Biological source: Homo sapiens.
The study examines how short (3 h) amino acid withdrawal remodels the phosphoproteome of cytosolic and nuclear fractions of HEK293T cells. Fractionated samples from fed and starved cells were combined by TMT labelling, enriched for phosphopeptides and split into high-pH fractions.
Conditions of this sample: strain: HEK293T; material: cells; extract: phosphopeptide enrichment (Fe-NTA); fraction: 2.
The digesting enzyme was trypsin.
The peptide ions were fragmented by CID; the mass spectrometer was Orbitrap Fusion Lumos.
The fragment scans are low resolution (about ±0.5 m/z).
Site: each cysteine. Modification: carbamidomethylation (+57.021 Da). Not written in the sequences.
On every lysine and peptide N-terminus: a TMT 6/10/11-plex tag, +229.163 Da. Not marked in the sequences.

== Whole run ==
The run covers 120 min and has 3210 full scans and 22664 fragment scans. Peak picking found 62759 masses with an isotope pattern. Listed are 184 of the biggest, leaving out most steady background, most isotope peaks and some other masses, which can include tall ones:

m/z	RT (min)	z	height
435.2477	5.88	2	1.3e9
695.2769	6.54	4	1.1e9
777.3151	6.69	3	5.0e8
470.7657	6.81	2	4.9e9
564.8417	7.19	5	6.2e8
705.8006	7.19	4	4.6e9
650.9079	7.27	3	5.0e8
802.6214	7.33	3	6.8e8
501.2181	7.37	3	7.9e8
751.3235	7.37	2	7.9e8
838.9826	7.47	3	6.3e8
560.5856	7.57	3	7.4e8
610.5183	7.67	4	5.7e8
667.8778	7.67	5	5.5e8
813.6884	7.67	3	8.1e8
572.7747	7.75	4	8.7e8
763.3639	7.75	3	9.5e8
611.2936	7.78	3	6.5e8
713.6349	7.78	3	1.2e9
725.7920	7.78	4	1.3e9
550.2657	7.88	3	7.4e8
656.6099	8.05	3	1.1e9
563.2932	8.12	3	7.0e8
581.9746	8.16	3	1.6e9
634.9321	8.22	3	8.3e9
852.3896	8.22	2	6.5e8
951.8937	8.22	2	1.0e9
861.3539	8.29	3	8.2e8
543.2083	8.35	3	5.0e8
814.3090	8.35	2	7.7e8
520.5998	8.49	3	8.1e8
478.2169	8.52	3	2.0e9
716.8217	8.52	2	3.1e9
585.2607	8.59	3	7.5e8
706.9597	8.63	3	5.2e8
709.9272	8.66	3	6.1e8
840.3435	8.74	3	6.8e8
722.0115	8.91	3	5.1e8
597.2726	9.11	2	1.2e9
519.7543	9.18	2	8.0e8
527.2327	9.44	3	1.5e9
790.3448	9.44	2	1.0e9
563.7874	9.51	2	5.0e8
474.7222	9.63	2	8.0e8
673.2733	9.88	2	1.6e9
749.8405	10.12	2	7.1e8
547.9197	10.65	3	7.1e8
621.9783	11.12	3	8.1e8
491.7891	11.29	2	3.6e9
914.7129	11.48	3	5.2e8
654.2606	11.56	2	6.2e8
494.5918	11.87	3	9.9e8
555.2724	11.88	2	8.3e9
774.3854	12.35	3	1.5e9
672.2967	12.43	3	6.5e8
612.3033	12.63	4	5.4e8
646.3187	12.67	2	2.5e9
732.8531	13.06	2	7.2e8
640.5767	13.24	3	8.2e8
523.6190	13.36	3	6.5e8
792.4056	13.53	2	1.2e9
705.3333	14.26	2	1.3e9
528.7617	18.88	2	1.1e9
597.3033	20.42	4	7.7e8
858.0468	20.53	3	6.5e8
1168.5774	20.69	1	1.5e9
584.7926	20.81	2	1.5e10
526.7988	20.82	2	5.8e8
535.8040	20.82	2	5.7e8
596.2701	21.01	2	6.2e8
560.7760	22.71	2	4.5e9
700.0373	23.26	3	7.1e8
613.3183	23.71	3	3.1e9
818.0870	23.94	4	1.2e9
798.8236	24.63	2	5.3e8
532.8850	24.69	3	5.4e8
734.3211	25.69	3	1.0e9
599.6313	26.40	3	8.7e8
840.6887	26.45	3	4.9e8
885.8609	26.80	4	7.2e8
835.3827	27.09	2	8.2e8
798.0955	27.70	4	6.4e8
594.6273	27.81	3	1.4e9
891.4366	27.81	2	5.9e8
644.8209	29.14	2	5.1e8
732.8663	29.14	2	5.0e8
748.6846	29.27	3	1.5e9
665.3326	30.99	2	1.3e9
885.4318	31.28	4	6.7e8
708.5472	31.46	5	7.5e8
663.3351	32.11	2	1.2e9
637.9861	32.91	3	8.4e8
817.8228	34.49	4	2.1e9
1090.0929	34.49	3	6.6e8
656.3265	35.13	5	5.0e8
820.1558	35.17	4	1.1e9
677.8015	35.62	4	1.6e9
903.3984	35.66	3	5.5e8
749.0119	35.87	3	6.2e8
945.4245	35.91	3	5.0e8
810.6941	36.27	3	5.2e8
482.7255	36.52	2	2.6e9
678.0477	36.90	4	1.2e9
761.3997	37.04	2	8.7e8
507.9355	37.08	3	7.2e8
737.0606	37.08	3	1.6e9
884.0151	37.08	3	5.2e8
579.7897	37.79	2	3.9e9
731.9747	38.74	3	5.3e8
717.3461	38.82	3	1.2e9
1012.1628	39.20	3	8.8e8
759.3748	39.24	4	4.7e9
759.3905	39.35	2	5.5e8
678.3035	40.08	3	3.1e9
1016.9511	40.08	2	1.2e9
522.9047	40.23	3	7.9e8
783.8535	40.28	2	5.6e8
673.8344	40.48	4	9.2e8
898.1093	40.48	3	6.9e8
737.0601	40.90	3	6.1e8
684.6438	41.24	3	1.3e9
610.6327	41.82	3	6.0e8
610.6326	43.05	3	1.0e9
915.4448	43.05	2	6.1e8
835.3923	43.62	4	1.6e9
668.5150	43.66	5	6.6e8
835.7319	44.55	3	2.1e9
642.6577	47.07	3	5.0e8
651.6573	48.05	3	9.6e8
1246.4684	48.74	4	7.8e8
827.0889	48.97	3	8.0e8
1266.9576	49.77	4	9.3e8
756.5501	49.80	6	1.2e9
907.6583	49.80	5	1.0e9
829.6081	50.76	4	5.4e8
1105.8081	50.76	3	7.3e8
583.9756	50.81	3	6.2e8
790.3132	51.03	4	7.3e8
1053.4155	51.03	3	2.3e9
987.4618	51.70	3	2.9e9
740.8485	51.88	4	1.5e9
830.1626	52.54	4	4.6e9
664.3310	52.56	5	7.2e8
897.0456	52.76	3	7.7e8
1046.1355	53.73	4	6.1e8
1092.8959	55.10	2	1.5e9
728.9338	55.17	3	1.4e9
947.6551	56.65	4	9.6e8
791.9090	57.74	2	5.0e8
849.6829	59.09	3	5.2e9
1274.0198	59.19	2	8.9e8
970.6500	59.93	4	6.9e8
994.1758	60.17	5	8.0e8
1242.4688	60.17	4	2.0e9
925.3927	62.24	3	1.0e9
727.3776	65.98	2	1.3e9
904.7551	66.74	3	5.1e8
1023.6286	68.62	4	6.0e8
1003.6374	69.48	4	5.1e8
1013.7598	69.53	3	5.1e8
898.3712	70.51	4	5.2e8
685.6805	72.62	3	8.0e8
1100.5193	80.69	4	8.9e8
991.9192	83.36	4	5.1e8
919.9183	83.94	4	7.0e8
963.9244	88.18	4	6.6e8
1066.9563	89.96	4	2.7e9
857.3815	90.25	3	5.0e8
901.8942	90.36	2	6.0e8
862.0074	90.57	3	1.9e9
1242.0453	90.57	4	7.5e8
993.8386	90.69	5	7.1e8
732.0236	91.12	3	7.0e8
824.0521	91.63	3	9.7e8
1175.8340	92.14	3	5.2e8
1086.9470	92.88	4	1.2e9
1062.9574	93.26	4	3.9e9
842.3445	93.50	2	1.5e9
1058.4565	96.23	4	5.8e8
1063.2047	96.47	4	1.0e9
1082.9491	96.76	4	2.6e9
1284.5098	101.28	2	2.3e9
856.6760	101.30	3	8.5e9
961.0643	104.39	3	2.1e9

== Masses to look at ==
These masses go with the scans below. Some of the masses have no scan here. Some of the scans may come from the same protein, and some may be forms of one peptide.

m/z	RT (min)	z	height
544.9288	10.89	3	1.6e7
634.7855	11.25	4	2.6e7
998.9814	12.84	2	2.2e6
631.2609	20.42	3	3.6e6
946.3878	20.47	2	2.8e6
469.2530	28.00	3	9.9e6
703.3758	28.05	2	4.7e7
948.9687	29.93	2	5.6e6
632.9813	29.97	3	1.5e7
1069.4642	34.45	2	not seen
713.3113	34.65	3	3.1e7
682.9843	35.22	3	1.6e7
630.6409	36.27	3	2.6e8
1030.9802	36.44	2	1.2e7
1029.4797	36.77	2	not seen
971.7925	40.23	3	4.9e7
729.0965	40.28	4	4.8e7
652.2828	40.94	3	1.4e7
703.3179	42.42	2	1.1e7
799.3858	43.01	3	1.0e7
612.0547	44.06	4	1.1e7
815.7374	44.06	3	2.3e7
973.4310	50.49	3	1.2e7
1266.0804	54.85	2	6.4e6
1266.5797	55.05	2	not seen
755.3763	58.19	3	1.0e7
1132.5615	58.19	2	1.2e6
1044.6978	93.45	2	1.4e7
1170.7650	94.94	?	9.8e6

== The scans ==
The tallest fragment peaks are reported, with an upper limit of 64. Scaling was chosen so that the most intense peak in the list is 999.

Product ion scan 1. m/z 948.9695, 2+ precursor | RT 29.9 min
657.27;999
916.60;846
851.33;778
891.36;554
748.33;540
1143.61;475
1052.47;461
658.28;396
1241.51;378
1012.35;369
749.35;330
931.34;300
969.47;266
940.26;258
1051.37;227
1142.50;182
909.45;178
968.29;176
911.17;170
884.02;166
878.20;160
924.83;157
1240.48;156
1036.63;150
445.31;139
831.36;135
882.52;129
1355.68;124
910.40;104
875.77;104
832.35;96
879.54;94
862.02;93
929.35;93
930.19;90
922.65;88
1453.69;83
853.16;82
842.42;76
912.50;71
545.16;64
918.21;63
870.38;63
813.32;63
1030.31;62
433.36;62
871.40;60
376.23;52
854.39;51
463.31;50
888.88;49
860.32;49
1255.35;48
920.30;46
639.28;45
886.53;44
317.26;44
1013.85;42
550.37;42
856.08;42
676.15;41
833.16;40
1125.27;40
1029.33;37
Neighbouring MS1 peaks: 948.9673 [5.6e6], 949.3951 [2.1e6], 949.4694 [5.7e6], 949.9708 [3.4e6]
ID: SQPDPVDT(ph)PTSSK [secure]
From: Proliferation marker protein Ki-67 (MKI67, P46013)
Annotation: 657.27 = b4 | 748.33 = y5 | 1143.61 = y8 | 658.28 = b4 isotope | 749.35 = y5 isotope | 1051.37 = b8-H3PO4 | 1142.50 = y9-H3PO4 | 968.29 = b7 | 1240.48 = y9 | 445.31 = b2 | 831.36 = y6-H3PO4 | 1355.68 = y10 | 929.35 = y6 | 853.16 = b6 | 376.23 = y1 | 463.31 = y2 | 639.28 = b4-H2O | 317.26 = b1 | 550.37 = y3

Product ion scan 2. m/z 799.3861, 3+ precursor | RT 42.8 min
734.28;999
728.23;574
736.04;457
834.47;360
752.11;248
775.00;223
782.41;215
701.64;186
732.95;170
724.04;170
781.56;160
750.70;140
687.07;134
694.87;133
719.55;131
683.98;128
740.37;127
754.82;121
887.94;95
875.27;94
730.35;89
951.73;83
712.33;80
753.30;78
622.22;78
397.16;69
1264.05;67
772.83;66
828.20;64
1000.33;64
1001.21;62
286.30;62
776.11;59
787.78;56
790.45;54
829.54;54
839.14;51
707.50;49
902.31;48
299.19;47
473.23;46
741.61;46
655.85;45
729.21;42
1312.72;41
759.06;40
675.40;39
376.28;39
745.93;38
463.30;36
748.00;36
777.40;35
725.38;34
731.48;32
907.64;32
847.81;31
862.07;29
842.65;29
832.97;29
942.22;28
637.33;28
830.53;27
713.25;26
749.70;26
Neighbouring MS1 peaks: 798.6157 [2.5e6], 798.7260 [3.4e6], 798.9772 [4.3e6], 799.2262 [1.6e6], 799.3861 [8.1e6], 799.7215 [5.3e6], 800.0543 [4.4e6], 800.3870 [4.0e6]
ID: S(ph)PQPDPVKT(ph)PTS(ph)SK [uncertain]; else S(ph)PQPDPVKT(ph)PT(ph)SSK [outside chance]; else S(ph)PQPDPVKT(ph)PTSS(ph)K [outside chance]
The peaks do not settle the modification site.
From: Proliferation marker protein Ki-67 (MKI67, P46013)
Annotation for the first candidate: 736.04 = b9-H3PO4++ | 834.47 = b5 | 694.87 = b8++ | 719.55 = b4 | 683.98 = y7++ | 887.94 = y11++ | 875.27 = b11-H2O++ | 730.35 = y5-H3PO4 | 951.73 = y13-H3PO4++ | 622.22 = b3 | 397.16 = b1 | 790.45 = y10-H3PO4++ | 839.14 = y11-H3PO4++ | 376.28 = y1 | 463.30 = y2

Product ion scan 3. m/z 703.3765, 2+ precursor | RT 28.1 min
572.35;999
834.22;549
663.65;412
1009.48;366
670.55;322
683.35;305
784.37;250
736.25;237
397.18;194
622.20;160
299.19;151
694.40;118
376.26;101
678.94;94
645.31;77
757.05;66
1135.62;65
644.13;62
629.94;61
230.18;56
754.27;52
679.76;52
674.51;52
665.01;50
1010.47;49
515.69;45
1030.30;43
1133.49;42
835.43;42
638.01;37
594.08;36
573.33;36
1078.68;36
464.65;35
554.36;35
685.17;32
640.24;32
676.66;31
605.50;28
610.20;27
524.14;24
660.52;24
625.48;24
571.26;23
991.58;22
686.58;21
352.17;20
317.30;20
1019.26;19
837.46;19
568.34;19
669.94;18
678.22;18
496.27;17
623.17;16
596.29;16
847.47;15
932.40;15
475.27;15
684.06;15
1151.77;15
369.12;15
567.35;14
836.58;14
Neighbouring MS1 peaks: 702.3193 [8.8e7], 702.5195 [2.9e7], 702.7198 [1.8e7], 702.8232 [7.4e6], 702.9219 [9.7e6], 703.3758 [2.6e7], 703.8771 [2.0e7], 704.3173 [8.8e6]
ID: S(ph)PQPDPVK [secure]
From: Proliferation marker protein Ki-67 (MKI67, P46013)
Annotation: 572.35 = y3 | 834.22 = b5 | 1009.48 = y7 | 784.37 = y5 | 736.25 = b5-H3PO4 | 397.18 = b1 | 622.20 = b3 | 694.40 = precursor-H2O++ | 376.26 = y1 | 1010.47 = y7 isotope | 1030.30 = b7 | 573.33 = y3 isotope | 554.36 = y3-H2O | 524.14 = b3-H3PO4 | 991.58 = y7-H2O | 623.17 = b3 isotope | 932.40 = b7-H3PO4 | 475.27 = y2 | 369.12 = a1

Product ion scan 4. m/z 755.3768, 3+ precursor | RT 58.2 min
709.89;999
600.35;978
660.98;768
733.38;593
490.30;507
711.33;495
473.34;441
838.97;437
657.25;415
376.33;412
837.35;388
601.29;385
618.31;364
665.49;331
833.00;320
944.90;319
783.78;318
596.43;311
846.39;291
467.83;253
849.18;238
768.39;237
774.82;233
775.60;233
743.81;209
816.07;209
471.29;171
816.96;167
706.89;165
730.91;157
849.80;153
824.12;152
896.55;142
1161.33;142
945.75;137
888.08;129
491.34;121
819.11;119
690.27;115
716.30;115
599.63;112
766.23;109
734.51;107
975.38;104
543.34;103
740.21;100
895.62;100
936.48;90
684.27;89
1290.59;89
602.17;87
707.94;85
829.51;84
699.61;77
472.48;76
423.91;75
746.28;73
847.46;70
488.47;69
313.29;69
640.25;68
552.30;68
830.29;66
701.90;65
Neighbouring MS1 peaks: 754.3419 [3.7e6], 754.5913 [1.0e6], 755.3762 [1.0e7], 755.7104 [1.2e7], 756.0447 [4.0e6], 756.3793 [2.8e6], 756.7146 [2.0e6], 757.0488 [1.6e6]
ID: AVAEPAS(ph)PEQELDQNK [secure]
From: Proliferation marker protein Ki-67 (MKI67, P46013)
Annotation: 709.89 = b11++ | 600.35 = b4 | 660.98 = b11-H3PO4++ | 733.38 = y4 | 490.30 = y2 | 838.97 = b14-H3PO4++ | 376.33 = y1 | 837.35 = b7-H3PO4 | 601.29 = b4 isotope | 618.31 = y3 | 665.49 = y9++ | 833.00 = y12++ | 944.90 = b15++ | 596.43 = b10-H3PO4++ | 846.39 = y5 | 467.83 = b8-H3PO4++ | 768.39 = b6 | 774.82 = b13-H3PO4++ | 471.29 = b3 | 824.12 = b13++ or y12-H2O++ | 888.08 = b14++ | 491.34 = y2 isotope | 716.30 = y4-NH3 | 766.23 = b12++ | 734.51 = y4 isotope | 975.38 = y6 | 829.51 = y5-NH3 | 423.91 = y5++ | 847.46 = y5 isotope | 488.47 = y6++ | 552.30 = y7++

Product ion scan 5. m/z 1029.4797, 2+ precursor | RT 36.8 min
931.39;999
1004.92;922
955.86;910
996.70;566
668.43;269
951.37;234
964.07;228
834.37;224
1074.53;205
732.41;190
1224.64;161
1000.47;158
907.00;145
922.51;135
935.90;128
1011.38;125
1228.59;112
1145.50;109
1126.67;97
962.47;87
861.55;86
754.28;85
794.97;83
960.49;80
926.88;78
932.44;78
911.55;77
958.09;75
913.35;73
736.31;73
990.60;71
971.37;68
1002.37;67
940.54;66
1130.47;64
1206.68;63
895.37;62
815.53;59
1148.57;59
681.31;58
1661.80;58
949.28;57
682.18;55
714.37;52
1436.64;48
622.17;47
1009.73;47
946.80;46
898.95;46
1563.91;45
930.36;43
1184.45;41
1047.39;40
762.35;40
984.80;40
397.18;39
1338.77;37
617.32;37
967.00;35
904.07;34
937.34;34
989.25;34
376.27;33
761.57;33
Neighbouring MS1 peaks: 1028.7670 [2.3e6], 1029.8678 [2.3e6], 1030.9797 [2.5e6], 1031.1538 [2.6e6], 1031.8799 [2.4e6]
ID: S(ph)PQPDPVDT(ph)PASTK [favoured]; else S(ph)PQPDPVDTPAS(ph)TK [outside chance]; else S(ph)PQPDPVDTPAST(ph)K [outside chance]
The peaks do not settle the modification site.
From: Proliferation marker protein Ki-67 (MKI67, P46013)
Annotation for the first candidate: 931.39 = b6 | 834.37 = b5 | 732.41 = y5 | 1224.64 = y9 | 1011.38 = y7-NH3 | 1228.59 = b9-H3PO4 | 1145.50 = b8 | 1126.67 = y9-H3PO4 | 736.31 = b5-H3PO4 | 1206.68 = y9-H2O | 895.37 = y6-H2O | 815.53 = y6-H3PO4 | 1661.80 = y13 | 714.37 = y5-H2O | 1436.64 = y11 | 622.17 = b3 | 1563.91 = y13-H3PO4 | 930.36 = y7-H3PO4 | 1047.39 = b8-H3PO4 | 397.18 = b1 | 1338.77 = y11-H3PO4 | 617.32 = y4-H2O | 376.27 = y1

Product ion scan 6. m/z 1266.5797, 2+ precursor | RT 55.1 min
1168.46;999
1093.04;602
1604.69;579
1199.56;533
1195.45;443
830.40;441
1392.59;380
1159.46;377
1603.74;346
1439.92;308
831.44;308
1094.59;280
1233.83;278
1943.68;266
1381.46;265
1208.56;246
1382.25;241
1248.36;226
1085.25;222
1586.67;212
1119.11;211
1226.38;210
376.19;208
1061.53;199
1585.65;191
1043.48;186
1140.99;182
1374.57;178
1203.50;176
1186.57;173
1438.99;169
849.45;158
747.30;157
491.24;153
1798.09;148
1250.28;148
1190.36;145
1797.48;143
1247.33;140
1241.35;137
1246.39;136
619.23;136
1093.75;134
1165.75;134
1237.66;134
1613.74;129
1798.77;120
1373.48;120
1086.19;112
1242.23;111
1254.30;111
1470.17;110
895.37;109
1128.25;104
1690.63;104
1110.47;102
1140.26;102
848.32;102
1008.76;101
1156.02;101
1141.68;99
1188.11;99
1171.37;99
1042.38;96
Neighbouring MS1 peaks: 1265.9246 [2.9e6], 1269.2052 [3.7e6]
ID: ELFQT(ph)PDHTEESTTDDK as its M+1 isotope [probable]
From: Proliferation marker protein Ki-67 (MKI67, P46013)
Annotation: 830.40 = b5-H3PO4 | 1603.74 = y12 | 1586.67 = y12-NH3 | 376.19 = y1 | 1585.65 = y12-H2O | 1374.57 = y10-NH3 | 747.30 = b4 | 491.24 = y2 | 619.23 = b3 | 1237.66 = y9-NH3 | 895.37 = y6 | 1042.38 = b7-H3PO4

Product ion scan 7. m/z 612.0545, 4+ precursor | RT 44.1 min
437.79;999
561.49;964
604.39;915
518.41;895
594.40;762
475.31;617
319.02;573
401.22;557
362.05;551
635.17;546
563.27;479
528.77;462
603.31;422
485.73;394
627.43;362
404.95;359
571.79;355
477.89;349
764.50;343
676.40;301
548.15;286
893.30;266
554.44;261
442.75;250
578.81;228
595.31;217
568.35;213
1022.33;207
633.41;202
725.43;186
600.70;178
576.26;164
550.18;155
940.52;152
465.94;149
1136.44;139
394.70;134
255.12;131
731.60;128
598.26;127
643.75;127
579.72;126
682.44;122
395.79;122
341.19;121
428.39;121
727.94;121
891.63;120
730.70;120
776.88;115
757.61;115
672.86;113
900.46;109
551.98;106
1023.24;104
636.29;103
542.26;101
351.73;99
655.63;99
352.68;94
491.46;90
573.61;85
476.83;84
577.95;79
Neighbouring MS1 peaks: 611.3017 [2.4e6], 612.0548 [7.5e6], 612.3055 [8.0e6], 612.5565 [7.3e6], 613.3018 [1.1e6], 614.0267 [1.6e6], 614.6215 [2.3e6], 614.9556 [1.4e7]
ID: QRKT(ph)EELEEESFPER [secure]
From: Thyroid hormone receptor-associated protein 3 (THRAP3, Q9Y2W1)
Annotation: 561.49 = b9+++ | 604.39 = b10+++ | 518.41 = b8+++ | 475.31 = b7+++ | 401.22 = y3 | 635.17 = y5 | 528.77 = b9-H3PO4+++ | 485.73 = b8-H3PO4+++ | 571.79 = b10-H3PO4+++ | 477.89 = b4-H3PO4++ | 764.50 = y6 | 548.15 = y4 | 893.30 = y7 | 568.35 = y9++ | 1022.33 = y8 | 940.52 = b11-H2O++ | 1136.44 = b14++ | 727.94 = b8-H3PO4++ | 776.88 = b8++ | 900.46 = b11-H3PO4++ | 636.29 = y5 isotope | 542.26 = b5-H3PO4++

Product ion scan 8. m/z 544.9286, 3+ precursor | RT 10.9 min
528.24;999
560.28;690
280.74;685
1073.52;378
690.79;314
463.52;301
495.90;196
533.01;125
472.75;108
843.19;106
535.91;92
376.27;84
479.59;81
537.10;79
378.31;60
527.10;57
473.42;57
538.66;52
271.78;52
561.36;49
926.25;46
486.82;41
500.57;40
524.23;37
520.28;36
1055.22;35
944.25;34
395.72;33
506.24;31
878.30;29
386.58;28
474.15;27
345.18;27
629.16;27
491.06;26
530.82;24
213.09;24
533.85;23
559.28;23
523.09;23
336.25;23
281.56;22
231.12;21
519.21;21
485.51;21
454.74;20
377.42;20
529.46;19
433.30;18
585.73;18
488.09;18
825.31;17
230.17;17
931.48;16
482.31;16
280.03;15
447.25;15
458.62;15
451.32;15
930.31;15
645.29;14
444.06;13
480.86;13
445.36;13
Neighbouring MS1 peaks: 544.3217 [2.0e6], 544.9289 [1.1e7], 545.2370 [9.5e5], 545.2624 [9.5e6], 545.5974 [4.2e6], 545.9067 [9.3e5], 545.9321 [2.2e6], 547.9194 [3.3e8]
ID: TSDT(ph)ETEPSK [favoured]; else TS(ph)DTETEPSK [outside chance]
The peaks do not settle the modification site.
From: Proliferation marker protein Ki-67 (MKI67, P46013)
Annotation for the first candidate: 528.24 = b7-H2O++ | 560.28 = y3 | 280.74 = y3++ | 1073.52 = b7 | 463.52 = y2 or b6-H2O++ | 533.01 = b3 | 472.75 = b6++ | 843.19 = b5 | 376.27 = y1 | 561.36 = y3 isotope | 944.25 = b6 | 395.72 = y5++ | 345.18 = y4++ | 533.85 = b3 isotope | 559.28 = y8-H3PO4++ | 377.42 = y1 isotope

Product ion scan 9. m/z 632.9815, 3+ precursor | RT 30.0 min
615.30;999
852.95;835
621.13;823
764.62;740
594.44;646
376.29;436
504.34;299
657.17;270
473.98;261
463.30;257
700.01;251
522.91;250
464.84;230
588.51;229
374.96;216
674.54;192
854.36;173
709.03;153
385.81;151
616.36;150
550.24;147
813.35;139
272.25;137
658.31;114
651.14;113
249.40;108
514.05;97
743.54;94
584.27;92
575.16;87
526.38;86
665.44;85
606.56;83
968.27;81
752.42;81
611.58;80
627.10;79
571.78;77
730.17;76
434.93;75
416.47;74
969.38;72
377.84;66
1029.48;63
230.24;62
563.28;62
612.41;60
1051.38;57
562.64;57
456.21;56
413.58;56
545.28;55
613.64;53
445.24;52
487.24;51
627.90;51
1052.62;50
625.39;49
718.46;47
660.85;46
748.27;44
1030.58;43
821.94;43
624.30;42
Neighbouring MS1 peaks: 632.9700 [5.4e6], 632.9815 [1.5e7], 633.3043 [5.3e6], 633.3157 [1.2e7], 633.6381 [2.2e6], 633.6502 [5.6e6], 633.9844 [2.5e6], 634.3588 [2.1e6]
Same neutral mass as scan 1, at another charge and at about the same time. The peaks in common include that scan's b4, b7, y1, y2, y3 and y5.
ID: SQPDPVDT(ph)PTSSK [secure]
From: Proliferation marker protein Ki-67 (MKI67, P46013)
Annotation: 621.13 = y9++ | 376.29 = y1 | 657.17 = b4 | 473.98 = y7-H3PO4++ | 463.30 = y2 | 522.91 = y7++ | 374.96 = y5++ | 674.54 = b10++ | 550.24 = y3 | 658.31 = b4 isotope | 651.14 = y4 | 575.16 = b8++ or b9-H3PO4++ | 526.38 = b8-H3PO4++ | 665.44 = b10-H2O++ | 968.27 = b7 | 752.42 = b12-H2O++ | 627.10 = precursor-H2O+++ | 571.78 = y9-H3PO4++ | 1051.38 = b8-H3PO4 | 625.39 = b10-H3PO4++ | 748.27 = y5

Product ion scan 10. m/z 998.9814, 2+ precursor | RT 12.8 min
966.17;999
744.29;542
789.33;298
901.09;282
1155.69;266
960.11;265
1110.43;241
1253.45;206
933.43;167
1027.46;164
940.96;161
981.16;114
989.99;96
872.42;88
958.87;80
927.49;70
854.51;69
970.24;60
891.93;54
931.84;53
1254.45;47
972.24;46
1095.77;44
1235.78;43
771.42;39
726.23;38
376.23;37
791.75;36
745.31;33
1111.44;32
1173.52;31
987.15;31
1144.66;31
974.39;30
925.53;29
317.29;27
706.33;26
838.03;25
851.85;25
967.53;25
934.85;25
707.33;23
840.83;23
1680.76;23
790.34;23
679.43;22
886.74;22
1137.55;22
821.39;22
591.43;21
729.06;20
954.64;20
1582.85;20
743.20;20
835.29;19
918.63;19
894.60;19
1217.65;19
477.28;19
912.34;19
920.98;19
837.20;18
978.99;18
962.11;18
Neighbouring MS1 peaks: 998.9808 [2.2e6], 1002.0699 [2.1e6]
ID: SPQSDPADT(ph)PTNTK [probable]
From: Proliferation marker protein Ki-67 (MKI67, P46013)
Annotation: 744.29 = b5 | 789.33 = y5 | 1155.69 = y9-H3PO4 | 1110.43 = b9-H3PO4 | 1253.45 = y9 | 1027.46 = b8 | 989.99 = precursor-H2O++ | 872.42 = y6-H3PO4 | 970.24 = y6 | 1254.45 = y9 isotope | 771.42 = y5-H2O | 726.23 = b5-H2O | 376.23 = y1 | 791.75 = y13-H3PO4++ | 745.31 = b5 isotope | 1111.44 = b9-H3PO4 isotope | 840.83 = y13++ | 1680.76 = y13 | 790.34 = y5 isotope | 679.43 = y11-H3PO4++ | 591.43 = y3 | 477.28 = y2 | 912.34 = b7

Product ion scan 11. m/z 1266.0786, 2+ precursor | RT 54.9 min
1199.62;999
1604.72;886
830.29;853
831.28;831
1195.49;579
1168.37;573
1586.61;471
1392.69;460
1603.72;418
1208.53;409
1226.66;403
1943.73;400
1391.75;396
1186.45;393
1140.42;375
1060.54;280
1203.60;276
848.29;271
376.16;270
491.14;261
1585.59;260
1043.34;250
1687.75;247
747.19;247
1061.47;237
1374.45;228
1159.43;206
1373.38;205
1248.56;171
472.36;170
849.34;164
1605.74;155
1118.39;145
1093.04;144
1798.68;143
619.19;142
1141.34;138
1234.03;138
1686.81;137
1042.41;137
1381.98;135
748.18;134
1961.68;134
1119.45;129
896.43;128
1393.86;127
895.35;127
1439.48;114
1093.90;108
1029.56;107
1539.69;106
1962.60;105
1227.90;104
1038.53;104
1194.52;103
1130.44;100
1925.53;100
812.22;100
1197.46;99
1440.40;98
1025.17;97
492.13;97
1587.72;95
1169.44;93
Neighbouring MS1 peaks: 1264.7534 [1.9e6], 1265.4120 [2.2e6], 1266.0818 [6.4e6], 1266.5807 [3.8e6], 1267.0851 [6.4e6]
ID: ELFQT(ph)PDHTEESTTDDK [favoured]; else ELFQTPDHT(ph)EESTTDDK [outside chance]
The peaks do not settle the modification site.
From: Proliferation marker protein Ki-67 (MKI67, P46013)
Annotation for the first candidate: 830.29 = b5-H3PO4 | 1586.61 = y12-NH3 | 1603.72 = y12 | 1391.75 = y10 | 1140.42 = b7 | 376.16 = y1 | 491.14 = y2 | 1585.59 = y12-H2O | 747.19 = b4 | 1374.45 = y10-NH3 | 472.36 = b2 | 619.19 = b3 | 1141.34 = b7 isotope | 1686.81 = y13-H3PO4 | 1042.41 = b7-H3PO4 | 748.18 = b4 isotope | 1961.68 = y15-H3PO4 | 895.35 = y6 | 1029.56 = b16-H3PO4++ | 1962.60 = y15-H3PO4 isotope | 1925.53 = b14 | 1025.17 = b6 | 492.13 = y2 isotope | 1587.72 = y12-NH3 isotope

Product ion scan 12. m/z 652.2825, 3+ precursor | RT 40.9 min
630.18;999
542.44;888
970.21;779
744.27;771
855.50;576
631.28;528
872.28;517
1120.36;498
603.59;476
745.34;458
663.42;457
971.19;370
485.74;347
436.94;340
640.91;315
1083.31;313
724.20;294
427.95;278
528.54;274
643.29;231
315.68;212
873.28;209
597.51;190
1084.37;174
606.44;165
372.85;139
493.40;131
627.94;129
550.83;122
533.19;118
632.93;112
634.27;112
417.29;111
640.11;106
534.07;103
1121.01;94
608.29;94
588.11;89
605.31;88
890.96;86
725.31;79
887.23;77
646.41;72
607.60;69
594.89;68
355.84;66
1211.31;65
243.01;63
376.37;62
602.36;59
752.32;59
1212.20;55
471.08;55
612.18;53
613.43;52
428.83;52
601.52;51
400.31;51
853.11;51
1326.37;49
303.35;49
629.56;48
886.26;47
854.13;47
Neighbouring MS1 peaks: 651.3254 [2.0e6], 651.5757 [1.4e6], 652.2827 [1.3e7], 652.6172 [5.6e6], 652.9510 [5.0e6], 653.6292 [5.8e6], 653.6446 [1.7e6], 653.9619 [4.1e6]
ID: TS(ph)PEMDIQNPDDGAR [probable]; else T(ph)SPEMDIQNPDDGAR [outside chance]
The peaks do not settle the modification site.
From: Proliferation marker protein Ki-67 (MKI67, P46013)
Annotation for the first candidate: 630.18 = y6 | 542.44 = b7++ | 970.21 = b6 | 744.27 = y7 | 855.50 = b13++ | 631.28 = y6 isotope | 872.28 = y8 | 745.34 = y7 isotope | 663.42 = b9++ | 971.19 = b6 isotope | 485.74 = b6++ | 436.94 = y8++ | 1083.31 = b7 | 724.20 = b4 | 315.68 = y6++ | 873.28 = y8 isotope | 1084.37 = b7 isotope | 606.44 = b8++ | 372.85 = y7++ | 493.40 = b7-H3PO4++ or y9++ | 550.83 = y10++ | 533.19 = y5 | 890.96 = b14++ | 725.31 = b4 isotope | 646.41 = precursor-H2O+++ | 1211.31 = b8 | 1212.20 = b8 isotope | 612.18 = y6-H2O

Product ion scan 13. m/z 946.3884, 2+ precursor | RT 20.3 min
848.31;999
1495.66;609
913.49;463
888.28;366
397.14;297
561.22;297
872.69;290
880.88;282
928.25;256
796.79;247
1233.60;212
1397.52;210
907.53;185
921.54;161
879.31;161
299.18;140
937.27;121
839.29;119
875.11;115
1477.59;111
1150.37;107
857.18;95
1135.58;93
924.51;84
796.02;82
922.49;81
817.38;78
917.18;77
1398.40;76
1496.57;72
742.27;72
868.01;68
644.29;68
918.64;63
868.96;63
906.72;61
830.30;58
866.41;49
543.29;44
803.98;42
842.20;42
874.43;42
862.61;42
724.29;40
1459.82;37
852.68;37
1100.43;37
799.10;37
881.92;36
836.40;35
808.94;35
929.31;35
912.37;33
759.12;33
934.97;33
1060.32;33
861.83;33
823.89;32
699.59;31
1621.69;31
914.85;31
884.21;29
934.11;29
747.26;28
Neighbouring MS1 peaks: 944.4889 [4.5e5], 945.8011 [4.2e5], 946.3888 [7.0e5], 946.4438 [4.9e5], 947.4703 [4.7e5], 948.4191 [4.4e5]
ID: S(ph)PPPESMDT(ph)PTSTR [probable]
From: Proliferation marker protein Ki-67 (MKI67, P46013)
Annotation: 1495.66 = y13 | 397.14 = b1 | 561.22 = y5 | 1397.52 = y13-H3PO4 | 839.29 = y7-H2O | 1477.59 = y13-H2O | 1150.37 = b8 | 857.18 = y7 | 817.38 = b5 | 1398.40 = y13-H3PO4 isotope | 1496.57 = y13 isotope | 742.27 = y6 | 644.29 = y6-H3PO4 | 543.29 = y5-H2O | 724.29 = y6-H2O

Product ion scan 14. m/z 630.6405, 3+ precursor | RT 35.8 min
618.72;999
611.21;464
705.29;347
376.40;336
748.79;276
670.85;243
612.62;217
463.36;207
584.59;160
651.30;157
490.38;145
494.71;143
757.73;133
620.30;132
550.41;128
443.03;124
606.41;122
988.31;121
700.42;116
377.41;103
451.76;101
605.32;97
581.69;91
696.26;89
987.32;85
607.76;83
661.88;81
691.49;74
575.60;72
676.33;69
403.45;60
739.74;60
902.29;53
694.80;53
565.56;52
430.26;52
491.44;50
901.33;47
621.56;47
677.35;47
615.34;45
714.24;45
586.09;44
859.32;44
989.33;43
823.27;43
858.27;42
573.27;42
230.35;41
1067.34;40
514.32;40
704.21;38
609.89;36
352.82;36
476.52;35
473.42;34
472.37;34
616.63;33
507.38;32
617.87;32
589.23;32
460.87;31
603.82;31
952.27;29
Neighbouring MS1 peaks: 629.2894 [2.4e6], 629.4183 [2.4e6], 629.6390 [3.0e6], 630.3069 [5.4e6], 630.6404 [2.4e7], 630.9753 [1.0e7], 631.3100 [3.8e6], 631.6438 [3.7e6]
ID: SS(ph)PELEDTATSSK [uncertain]; else SSPELEDT(ph)ATSSK [outside chance]; else S(ph)SPELEDTATSSK [outside chance]
The peaks do not settle the modification site.
From: Proliferation marker protein Ki-67 (MKI67, P46013)
Annotation for the first candidate: 611.21 = b9-H2O++ | 705.29 = b11-H2O++ | 376.40 = y1 | 748.79 = b12-H2O++ | 670.85 = b10++ | 463.36 = y2 | 651.30 = y4 | 757.73 = b12++ | 620.30 = b9++ | 550.41 = y3 | 377.41 = y1 isotope | 661.88 = b10-H2O++

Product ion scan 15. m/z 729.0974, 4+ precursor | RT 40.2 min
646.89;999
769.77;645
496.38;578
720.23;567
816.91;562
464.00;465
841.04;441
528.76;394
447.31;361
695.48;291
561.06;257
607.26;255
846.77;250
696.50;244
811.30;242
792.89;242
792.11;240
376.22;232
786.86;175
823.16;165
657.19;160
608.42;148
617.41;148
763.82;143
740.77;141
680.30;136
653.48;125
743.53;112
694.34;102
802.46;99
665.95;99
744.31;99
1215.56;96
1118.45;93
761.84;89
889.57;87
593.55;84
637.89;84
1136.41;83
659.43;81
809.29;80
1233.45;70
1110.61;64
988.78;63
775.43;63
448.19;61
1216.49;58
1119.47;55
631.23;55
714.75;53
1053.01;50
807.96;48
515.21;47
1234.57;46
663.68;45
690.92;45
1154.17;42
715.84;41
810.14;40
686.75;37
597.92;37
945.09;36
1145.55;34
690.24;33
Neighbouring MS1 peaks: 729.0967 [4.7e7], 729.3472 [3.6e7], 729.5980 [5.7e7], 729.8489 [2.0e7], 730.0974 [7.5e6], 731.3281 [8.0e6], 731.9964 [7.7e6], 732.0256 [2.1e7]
ID: ESS(ph)PPREEAPPPPPPTEDSCAK [favoured]; else ES(ph)SPPREEAPPPPPPTEDSCAK [outside chance]
The peaks do not settle the modification site.
From: DNA-binding protein SATB2 (SATB2, Q9UPW6)
Annotation for the first candidate: 646.89 = b9++ | 841.04 = b13++ | 447.31 = y2 | 607.26 = y3 | 811.30 = y13++ | 792.11 = b13-H3PO4++ or b12++ | 376.22 = y1 | 617.41 = y9++ | 743.53 = b12-H3PO4++ | 694.34 = y4 | 802.46 = y13-H2O++ | 665.95 = y10++ | 1215.56 = y9-H2O | 1118.45 = y8-H2O | 889.57 = b14++ | 1136.41 = y8 | 809.29 = y5 | 1233.45 = y9 | 1110.61 = b18++ | 988.78 = b16++ | 448.19 = y2 isotope | 1053.01 = b17++ | 515.21 = b3-H3PO4 | 1154.17 = b19++ | 810.14 = y5 isotope | 597.92 = b9-H3PO4++

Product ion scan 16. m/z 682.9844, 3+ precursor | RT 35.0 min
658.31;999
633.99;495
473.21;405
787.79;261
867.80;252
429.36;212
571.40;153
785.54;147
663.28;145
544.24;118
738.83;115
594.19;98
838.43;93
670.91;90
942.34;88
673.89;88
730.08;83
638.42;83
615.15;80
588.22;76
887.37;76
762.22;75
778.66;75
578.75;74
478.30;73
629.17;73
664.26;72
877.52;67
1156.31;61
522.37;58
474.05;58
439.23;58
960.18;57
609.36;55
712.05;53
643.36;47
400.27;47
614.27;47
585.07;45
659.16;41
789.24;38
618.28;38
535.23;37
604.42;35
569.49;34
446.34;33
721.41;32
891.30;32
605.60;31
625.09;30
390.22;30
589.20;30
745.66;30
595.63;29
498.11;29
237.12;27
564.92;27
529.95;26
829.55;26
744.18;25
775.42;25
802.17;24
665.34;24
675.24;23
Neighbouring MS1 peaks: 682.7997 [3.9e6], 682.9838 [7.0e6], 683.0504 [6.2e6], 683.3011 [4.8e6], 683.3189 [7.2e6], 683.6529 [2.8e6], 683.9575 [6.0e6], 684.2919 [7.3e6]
ID: ST(ph)PS(ph)PTPVESSDPK [uncertain]; else S(ph)TPS(ph)PTPVESSDPK [outside chance]; else ST(ph)PSPT(ph)PVESSDPK [outside chance]; else S(ph)TPSPT(ph)PVESSDPK [outside chance]
The peaks do not settle the modification site.
From: Zinc finger protein 358 (ZNF358, Q9NW07)
Annotation for the first candidate: 658.31 = y4-NH3 | 633.99 = b9-H2O++ | 473.21 = y2 | 787.79 = b12++ or b13-H3PO4++ | 544.24 = y8++ | 738.83 = b12-H3PO4++ | 594.19 = b9-H3PO4++ | 942.34 = b6-H2O | 730.08 = b11++ | 588.22 = y3 | 578.75 = b8++ | 1156.31 = b8 | 474.05 = y2 isotope | 960.18 = b6 | 400.27 = b2-H3PO4 | 659.16 = y4-NH3 isotope | 891.30 = y6 | 589.20 = y3 isotope | 498.11 = b2 | 775.42 = y12++ | 675.24 = y4

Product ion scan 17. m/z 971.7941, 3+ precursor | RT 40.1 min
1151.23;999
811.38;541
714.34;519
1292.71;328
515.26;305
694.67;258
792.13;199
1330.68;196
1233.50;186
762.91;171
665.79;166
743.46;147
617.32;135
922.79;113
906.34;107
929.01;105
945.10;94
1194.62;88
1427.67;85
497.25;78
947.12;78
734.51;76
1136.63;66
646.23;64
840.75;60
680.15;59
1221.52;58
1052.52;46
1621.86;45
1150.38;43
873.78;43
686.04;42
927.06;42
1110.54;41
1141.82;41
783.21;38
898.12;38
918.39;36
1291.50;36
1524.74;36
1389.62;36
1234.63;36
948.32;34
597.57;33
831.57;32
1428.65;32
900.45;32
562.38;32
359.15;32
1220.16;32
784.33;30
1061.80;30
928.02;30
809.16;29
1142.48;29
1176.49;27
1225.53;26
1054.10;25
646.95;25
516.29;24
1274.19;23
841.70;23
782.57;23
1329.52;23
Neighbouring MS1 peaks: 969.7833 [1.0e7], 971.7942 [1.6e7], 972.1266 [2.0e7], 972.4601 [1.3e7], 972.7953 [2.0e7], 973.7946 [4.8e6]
ID: ESS(ph)PPREEAPPPPPPTEDSCAK [probable]
From: DNA-binding protein SATB2 (SATB2, Q9UPW6)
Annotation: 1151.23 = y19++ | 811.38 = y13++ | 714.34 = y11++ | 1292.71 = b9 | 515.26 = b3-H3PO4 | 694.67 = y4 or b11-H3PO4++ | 792.13 = b13-H3PO4++ | 1330.68 = y10 | 1233.50 = y9 | 762.91 = y12++ | 665.79 = y10++ | 743.46 = b12-H3PO4++ | 617.32 = y9++ | 929.01 = b15-H2O++ | 1194.62 = b9-H3PO4 | 1427.67 = y11 | 1136.63 = y8 | 1221.52 = b8 | 1621.86 = y13 | 1110.54 = b18++ | 1524.74 = y12 | 1389.62 = b10 | 1428.65 = y11 isotope | 562.38 = b8-H3PO4++ | 1061.80 = b18-H3PO4++ | 1054.10 = y17++ | 516.29 = b3-H3PO4 isotope

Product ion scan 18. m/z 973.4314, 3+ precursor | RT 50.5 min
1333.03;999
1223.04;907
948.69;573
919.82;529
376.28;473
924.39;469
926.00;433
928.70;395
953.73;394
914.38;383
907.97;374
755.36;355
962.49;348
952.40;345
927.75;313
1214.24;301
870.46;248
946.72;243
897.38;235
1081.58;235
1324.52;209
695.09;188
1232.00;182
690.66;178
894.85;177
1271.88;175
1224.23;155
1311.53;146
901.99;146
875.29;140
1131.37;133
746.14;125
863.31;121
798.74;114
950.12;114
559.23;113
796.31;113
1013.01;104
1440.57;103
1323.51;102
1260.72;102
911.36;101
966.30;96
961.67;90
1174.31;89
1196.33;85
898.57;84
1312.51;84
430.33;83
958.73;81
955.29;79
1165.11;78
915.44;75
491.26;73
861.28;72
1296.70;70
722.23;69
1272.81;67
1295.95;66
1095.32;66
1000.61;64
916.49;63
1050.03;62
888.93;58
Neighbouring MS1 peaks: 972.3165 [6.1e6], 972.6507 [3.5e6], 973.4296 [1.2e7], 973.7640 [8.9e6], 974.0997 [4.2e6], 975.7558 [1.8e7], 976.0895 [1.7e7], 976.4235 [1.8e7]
ID: AEEYTEETEEREES(ph)TTGFDK [secure]
From: Thyroid hormone receptor-associated protein 3 (THRAP3, Q9Y2W1)
Annotation: 1223.04 = b19-H3PO4++ | 919.82 = y13++ | 376.28 = y1 | 755.36 = y11-H3PO4++ | 962.49 = b14-H3PO4++ | 952.40 = b6 | 927.75 = b13++ | 1214.24 = b18++ | 870.46 = y13-H3PO4++ | 897.38 = y6 | 1081.58 = b7 | 1271.88 = b19++ | 1311.53 = b9 | 863.31 = b12++ | 798.74 = b11++ | 559.23 = b3 | 796.31 = y5 | 1013.01 = b15-H3PO4++ | 1440.57 = b10 | 1260.72 = y19-H3PO4++ | 1196.33 = y18-H3PO4++ | 898.57 = y6 isotope | 1312.51 = b9 isotope | 430.33 = b2 | 491.26 = y2 | 722.23 = b4 | 1095.32 = y8-H3PO4 | 1050.03 = y16-H3PO4++

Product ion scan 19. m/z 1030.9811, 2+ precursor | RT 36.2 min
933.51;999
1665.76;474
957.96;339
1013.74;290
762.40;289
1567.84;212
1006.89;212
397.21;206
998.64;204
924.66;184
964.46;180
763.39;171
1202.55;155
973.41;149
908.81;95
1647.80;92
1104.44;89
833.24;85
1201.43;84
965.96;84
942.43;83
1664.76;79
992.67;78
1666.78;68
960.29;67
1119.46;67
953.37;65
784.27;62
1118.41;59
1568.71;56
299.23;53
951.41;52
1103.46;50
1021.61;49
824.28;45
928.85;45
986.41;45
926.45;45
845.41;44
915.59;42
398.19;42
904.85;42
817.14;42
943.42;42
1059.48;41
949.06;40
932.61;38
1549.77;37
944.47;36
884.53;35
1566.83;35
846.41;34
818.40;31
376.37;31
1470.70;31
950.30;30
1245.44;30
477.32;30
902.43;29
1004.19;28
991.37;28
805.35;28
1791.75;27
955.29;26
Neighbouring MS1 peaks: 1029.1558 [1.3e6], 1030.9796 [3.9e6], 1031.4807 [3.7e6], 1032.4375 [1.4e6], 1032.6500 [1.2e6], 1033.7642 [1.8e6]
ID: S(ph)PPPESVDT(ph)PTSTK [probable]
From: Proliferation marker protein Ki-67 (MKI67, P46013)
Annotation: 762.40 = y5 | 1567.84 = y12 | 397.21 = b1 | 763.39 = y5 isotope | 1647.80 = y13-NH3 | 833.24 = y13++ | 1201.43 = b9-H3PO4 | 1664.76 = y13 | 1118.41 = b8 | 1568.71 = y12 isotope | 926.45 = y6-NH3 | 845.41 = y6-H3PO4 | 398.19 = b1 isotope | 1059.48 = y8-H3PO4 | 1549.77 = y12-H2O | 1566.83 = y13-H3PO4 | 376.37 = y1 | 1470.70 = y11 | 477.32 = y2

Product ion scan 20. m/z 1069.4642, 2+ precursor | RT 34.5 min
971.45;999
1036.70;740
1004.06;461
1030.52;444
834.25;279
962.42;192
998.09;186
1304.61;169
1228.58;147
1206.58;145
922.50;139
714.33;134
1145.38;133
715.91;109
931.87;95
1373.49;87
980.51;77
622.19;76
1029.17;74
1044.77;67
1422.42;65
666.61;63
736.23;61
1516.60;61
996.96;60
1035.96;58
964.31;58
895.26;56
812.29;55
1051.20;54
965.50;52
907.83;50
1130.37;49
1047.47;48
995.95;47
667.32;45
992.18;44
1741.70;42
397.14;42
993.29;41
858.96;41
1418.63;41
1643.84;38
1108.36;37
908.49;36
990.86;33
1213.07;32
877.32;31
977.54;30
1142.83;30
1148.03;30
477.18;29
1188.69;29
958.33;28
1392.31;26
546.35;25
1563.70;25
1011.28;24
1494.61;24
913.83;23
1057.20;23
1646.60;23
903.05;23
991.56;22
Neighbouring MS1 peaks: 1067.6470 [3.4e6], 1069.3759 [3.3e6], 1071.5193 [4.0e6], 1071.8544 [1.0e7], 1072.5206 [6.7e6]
ID: S(ph)PQPDPVDT(ph)PAS(ph)TK [probable]
From: Proliferation marker protein Ki-67 (MKI67, P46013)
Annotation: 1030.52 = b7 | 834.25 = b5 | 1304.61 = y9 | 1228.58 = b9-H3PO4 | 1206.58 = y9-H3PO4 | 714.33 = y5-H3PO4 | 1145.38 = b8 | 622.19 = b3 | 736.23 = b5-H3PO4 | 1516.60 = y11 | 895.26 = y6-H3PO4 | 812.29 = y5 | 1047.47 = b8-H3PO4 | 1741.70 = y13 | 397.14 = b1 | 1418.63 = y11-H3PO4 | 1643.84 = y13-H3PO4 | 1108.36 = y7 | 477.18 = y2 | 546.35 = y3-H3PO4 | 1563.70 = b12-H3PO4 | 1494.61 = b11

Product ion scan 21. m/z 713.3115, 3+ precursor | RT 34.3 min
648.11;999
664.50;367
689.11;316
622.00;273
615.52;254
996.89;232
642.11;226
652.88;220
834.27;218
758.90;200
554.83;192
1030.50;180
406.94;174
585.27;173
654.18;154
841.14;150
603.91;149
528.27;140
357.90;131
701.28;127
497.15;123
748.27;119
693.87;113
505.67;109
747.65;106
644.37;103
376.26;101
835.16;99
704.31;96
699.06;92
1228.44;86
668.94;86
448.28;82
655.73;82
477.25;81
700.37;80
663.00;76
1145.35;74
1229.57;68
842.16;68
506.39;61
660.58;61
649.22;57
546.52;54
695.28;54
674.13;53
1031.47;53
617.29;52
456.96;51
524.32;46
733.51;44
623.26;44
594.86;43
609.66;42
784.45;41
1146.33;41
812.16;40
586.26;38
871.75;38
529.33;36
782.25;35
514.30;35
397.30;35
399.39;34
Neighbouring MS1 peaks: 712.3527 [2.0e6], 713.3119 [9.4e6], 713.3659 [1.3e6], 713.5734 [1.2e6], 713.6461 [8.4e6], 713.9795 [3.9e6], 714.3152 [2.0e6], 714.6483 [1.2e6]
Same neutral mass as scan 20, in a different charge state and at about the same time. The peaks in common include that scan's b5, b7, b8, y2 and y5.
ID: S(ph)PQPDPVDT(ph)PAS(ph)TK [probable]
From: Proliferation marker protein Ki-67 (MKI67, P46013)
Annotation: 652.88 = y9++ | 834.27 = b5 | 758.90 = y11++ | 554.83 = y7++ | 1030.50 = b7 | 406.94 = y5++ | 603.91 = y9-H3PO4++ or y8++ | 701.28 = b4-H2O or y10-H2O++ | 497.15 = y6++ | 748.27 = b11++ | 505.67 = y7-H3PO4++ | 644.37 = y3 | 376.26 = y1 | 835.16 = b5 isotope | 699.06 = b11-H3PO4++ | 1228.44 = b9-H3PO4 | 448.28 = y6-H3PO4++ | 477.25 = y2 | 1145.35 = b8 | 1229.57 = b9-H3PO4 isotope | 1031.47 = b7 isotope | 617.29 = y4-H3PO4 | 1146.33 = b8 isotope | 812.16 = y5 | 782.25 = b12-H3PO4++

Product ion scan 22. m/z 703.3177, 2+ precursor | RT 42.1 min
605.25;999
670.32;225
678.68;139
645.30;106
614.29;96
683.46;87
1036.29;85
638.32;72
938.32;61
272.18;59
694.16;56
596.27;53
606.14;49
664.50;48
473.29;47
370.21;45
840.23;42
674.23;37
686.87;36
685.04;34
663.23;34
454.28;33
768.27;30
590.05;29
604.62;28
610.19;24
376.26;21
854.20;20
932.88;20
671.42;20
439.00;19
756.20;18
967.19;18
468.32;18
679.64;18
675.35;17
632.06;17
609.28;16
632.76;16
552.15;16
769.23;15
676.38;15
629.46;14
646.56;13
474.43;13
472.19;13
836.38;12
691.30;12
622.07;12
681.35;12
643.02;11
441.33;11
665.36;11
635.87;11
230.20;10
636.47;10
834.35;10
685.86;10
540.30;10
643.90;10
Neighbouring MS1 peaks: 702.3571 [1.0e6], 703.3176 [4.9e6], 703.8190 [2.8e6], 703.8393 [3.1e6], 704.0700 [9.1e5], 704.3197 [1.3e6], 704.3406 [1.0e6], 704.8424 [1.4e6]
ID: AS(ph)AVSELS(ph)PR [secure]
From: Thyroid hormone receptor-associated protein 3 (THRAP3, Q9Y2W1)
Annotation: 670.32 = y6-H3PO4 | 1036.29 = b8-H3PO4 | 638.32 = b4 | 938.32 = y8 | 272.18 = y2 | 370.21 = b2-H3PO4 | 663.23 = y5-H2O | 454.28 = y4-H3PO4 | 768.27 = y6 | 610.19 = a4 | 854.20 = b6 | 671.42 = y6-H3PO4 isotope | 441.33 = b3-H3PO4 | 540.30 = b4-H3PO4

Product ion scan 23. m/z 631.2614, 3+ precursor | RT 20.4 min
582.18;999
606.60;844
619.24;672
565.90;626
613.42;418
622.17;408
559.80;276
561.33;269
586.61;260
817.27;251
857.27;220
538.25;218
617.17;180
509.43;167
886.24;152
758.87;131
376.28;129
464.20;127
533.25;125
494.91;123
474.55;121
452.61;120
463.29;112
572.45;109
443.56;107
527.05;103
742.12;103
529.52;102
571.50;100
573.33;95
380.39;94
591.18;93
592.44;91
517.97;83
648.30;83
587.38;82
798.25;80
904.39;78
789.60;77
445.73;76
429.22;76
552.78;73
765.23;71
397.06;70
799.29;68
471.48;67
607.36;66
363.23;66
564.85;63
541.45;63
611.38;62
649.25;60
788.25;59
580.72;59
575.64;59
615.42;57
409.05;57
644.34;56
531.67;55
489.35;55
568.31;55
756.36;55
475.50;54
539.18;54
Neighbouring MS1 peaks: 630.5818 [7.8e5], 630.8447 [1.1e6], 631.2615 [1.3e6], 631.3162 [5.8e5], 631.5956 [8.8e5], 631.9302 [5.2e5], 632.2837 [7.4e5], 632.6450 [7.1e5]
Same neutral mass as scan 13, at another charge and at about the same time. The peaks in common include scan 13's b1, b5, y5, y6 and y7.
ID: S(ph)PPPESMDT(ph)PTSTR [secure]
From: Proliferation marker protein Ki-67 (MKI67, P46013)
Annotation: 561.33 = y5 | 817.27 = b5 | 857.27 = y7 | 538.25 = y9++ | 617.17 = b9-H3PO4++ | 464.20 = y4 | 494.91 = y8++ | 742.12 = y6 | 380.39 = y7-H3PO4++ | 591.18 = b3 | 904.39 = b6 | 445.73 = y8-H3PO4++ | 429.22 = y7++ | 765.23 = b11++ | 397.06 = b1 | 363.23 = y3 | 575.64 = b8++ | 644.34 = y6-H3PO4 | 489.35 = y9-H3PO4++

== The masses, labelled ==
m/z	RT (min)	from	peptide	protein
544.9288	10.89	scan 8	TSDT(ph)ETEPSK (site uncertain)	MKI67
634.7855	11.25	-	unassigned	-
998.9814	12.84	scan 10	SPQSDPADT(ph)PTNTK	MKI67
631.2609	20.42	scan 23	S(ph)PPPESMDT(ph)PTSTR	MKI67
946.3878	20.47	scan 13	S(ph)PPPESMDT(ph)PTSTR	MKI67
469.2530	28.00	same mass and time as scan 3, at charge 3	S(ph)PQPDPVK	MKI67
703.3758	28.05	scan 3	S(ph)PQPDPVK	MKI67
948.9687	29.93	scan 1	SQPDPVDT(ph)PTSSK	MKI67
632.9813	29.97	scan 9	SQPDPVDT(ph)PTSSK	MKI67
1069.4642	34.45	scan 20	S(ph)PQPDPVDT(ph)PAS(ph)TK	MKI67
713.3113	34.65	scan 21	S(ph)PQPDPVDT(ph)PAS(ph)TK	MKI67
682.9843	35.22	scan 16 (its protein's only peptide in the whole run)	ST(ph)PS(ph)PTPVESSDPK (site uncertain)	ZNF358 (rests on one peptide)
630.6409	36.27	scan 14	SS(ph)PELEDTATSSK (site uncertain)	MKI67
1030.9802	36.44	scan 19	S(ph)PPPESVDT(ph)PTSTK	MKI67
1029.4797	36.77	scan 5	S(ph)PQPDPVDT(ph)PASTK (site uncertain)	MKI67
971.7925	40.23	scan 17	ESS(ph)PPREEAPPPPPPTEDSCAK	SATB2
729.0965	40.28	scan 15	ESS(ph)PPREEAPPPPPPTEDSCAK (site uncertain)	SATB2
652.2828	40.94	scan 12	TS(ph)PEMDIQNPDDGAR (site uncertain)	MKI67
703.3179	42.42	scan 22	AS(ph)AVSELS(ph)PR	THRAP3
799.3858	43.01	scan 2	S(ph)PQPDPVKT(ph)PTS(ph)SK (site uncertain)	MKI67
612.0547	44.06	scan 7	QRKT(ph)EELEEESFPER	THRAP3
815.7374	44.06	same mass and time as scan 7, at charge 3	QRKT(ph)EELEEESFPER	THRAP3
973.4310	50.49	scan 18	AEEYTEETEEREES(ph)TTGFDK	THRAP3
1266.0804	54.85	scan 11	ELFQT(ph)PDHTEESTTDDK (site uncertain)	MKI67
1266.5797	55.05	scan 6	ELFQT(ph)PDHTEESTTDDK as its M+1 isotope	MKI67
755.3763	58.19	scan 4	AVAEPAS(ph)PEQELDQNK	MKI67
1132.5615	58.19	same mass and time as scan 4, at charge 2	AVAEPAS(ph)PEQELDQNK	MKI67
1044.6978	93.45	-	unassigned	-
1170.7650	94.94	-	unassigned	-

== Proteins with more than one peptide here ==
- Scans 1, 2, 3, 4, 5, 6, 8, 9, 10, 11, 12, 13, 14, 19, 20, 21 and 23: 12 peptides of Proliferation marker protein Ki-67 (MKI67, P46013). These scans cover residues 302-317, 858-867, 1131-1144, 1496-1508, 1861-1874, 1983-1996, 2081-2097, 2105-2118, 2344-2357, 2827-2839 and 3127-3141 of its 3256 residues.
- Scans 7, 18 and 22: 3 peptides of Thyroid hormone receptor-associated protein 3 (THRAP3, Q9Y2W1). These scans cover residues 236-245, 484-498 and 792-811 of its 955 residues.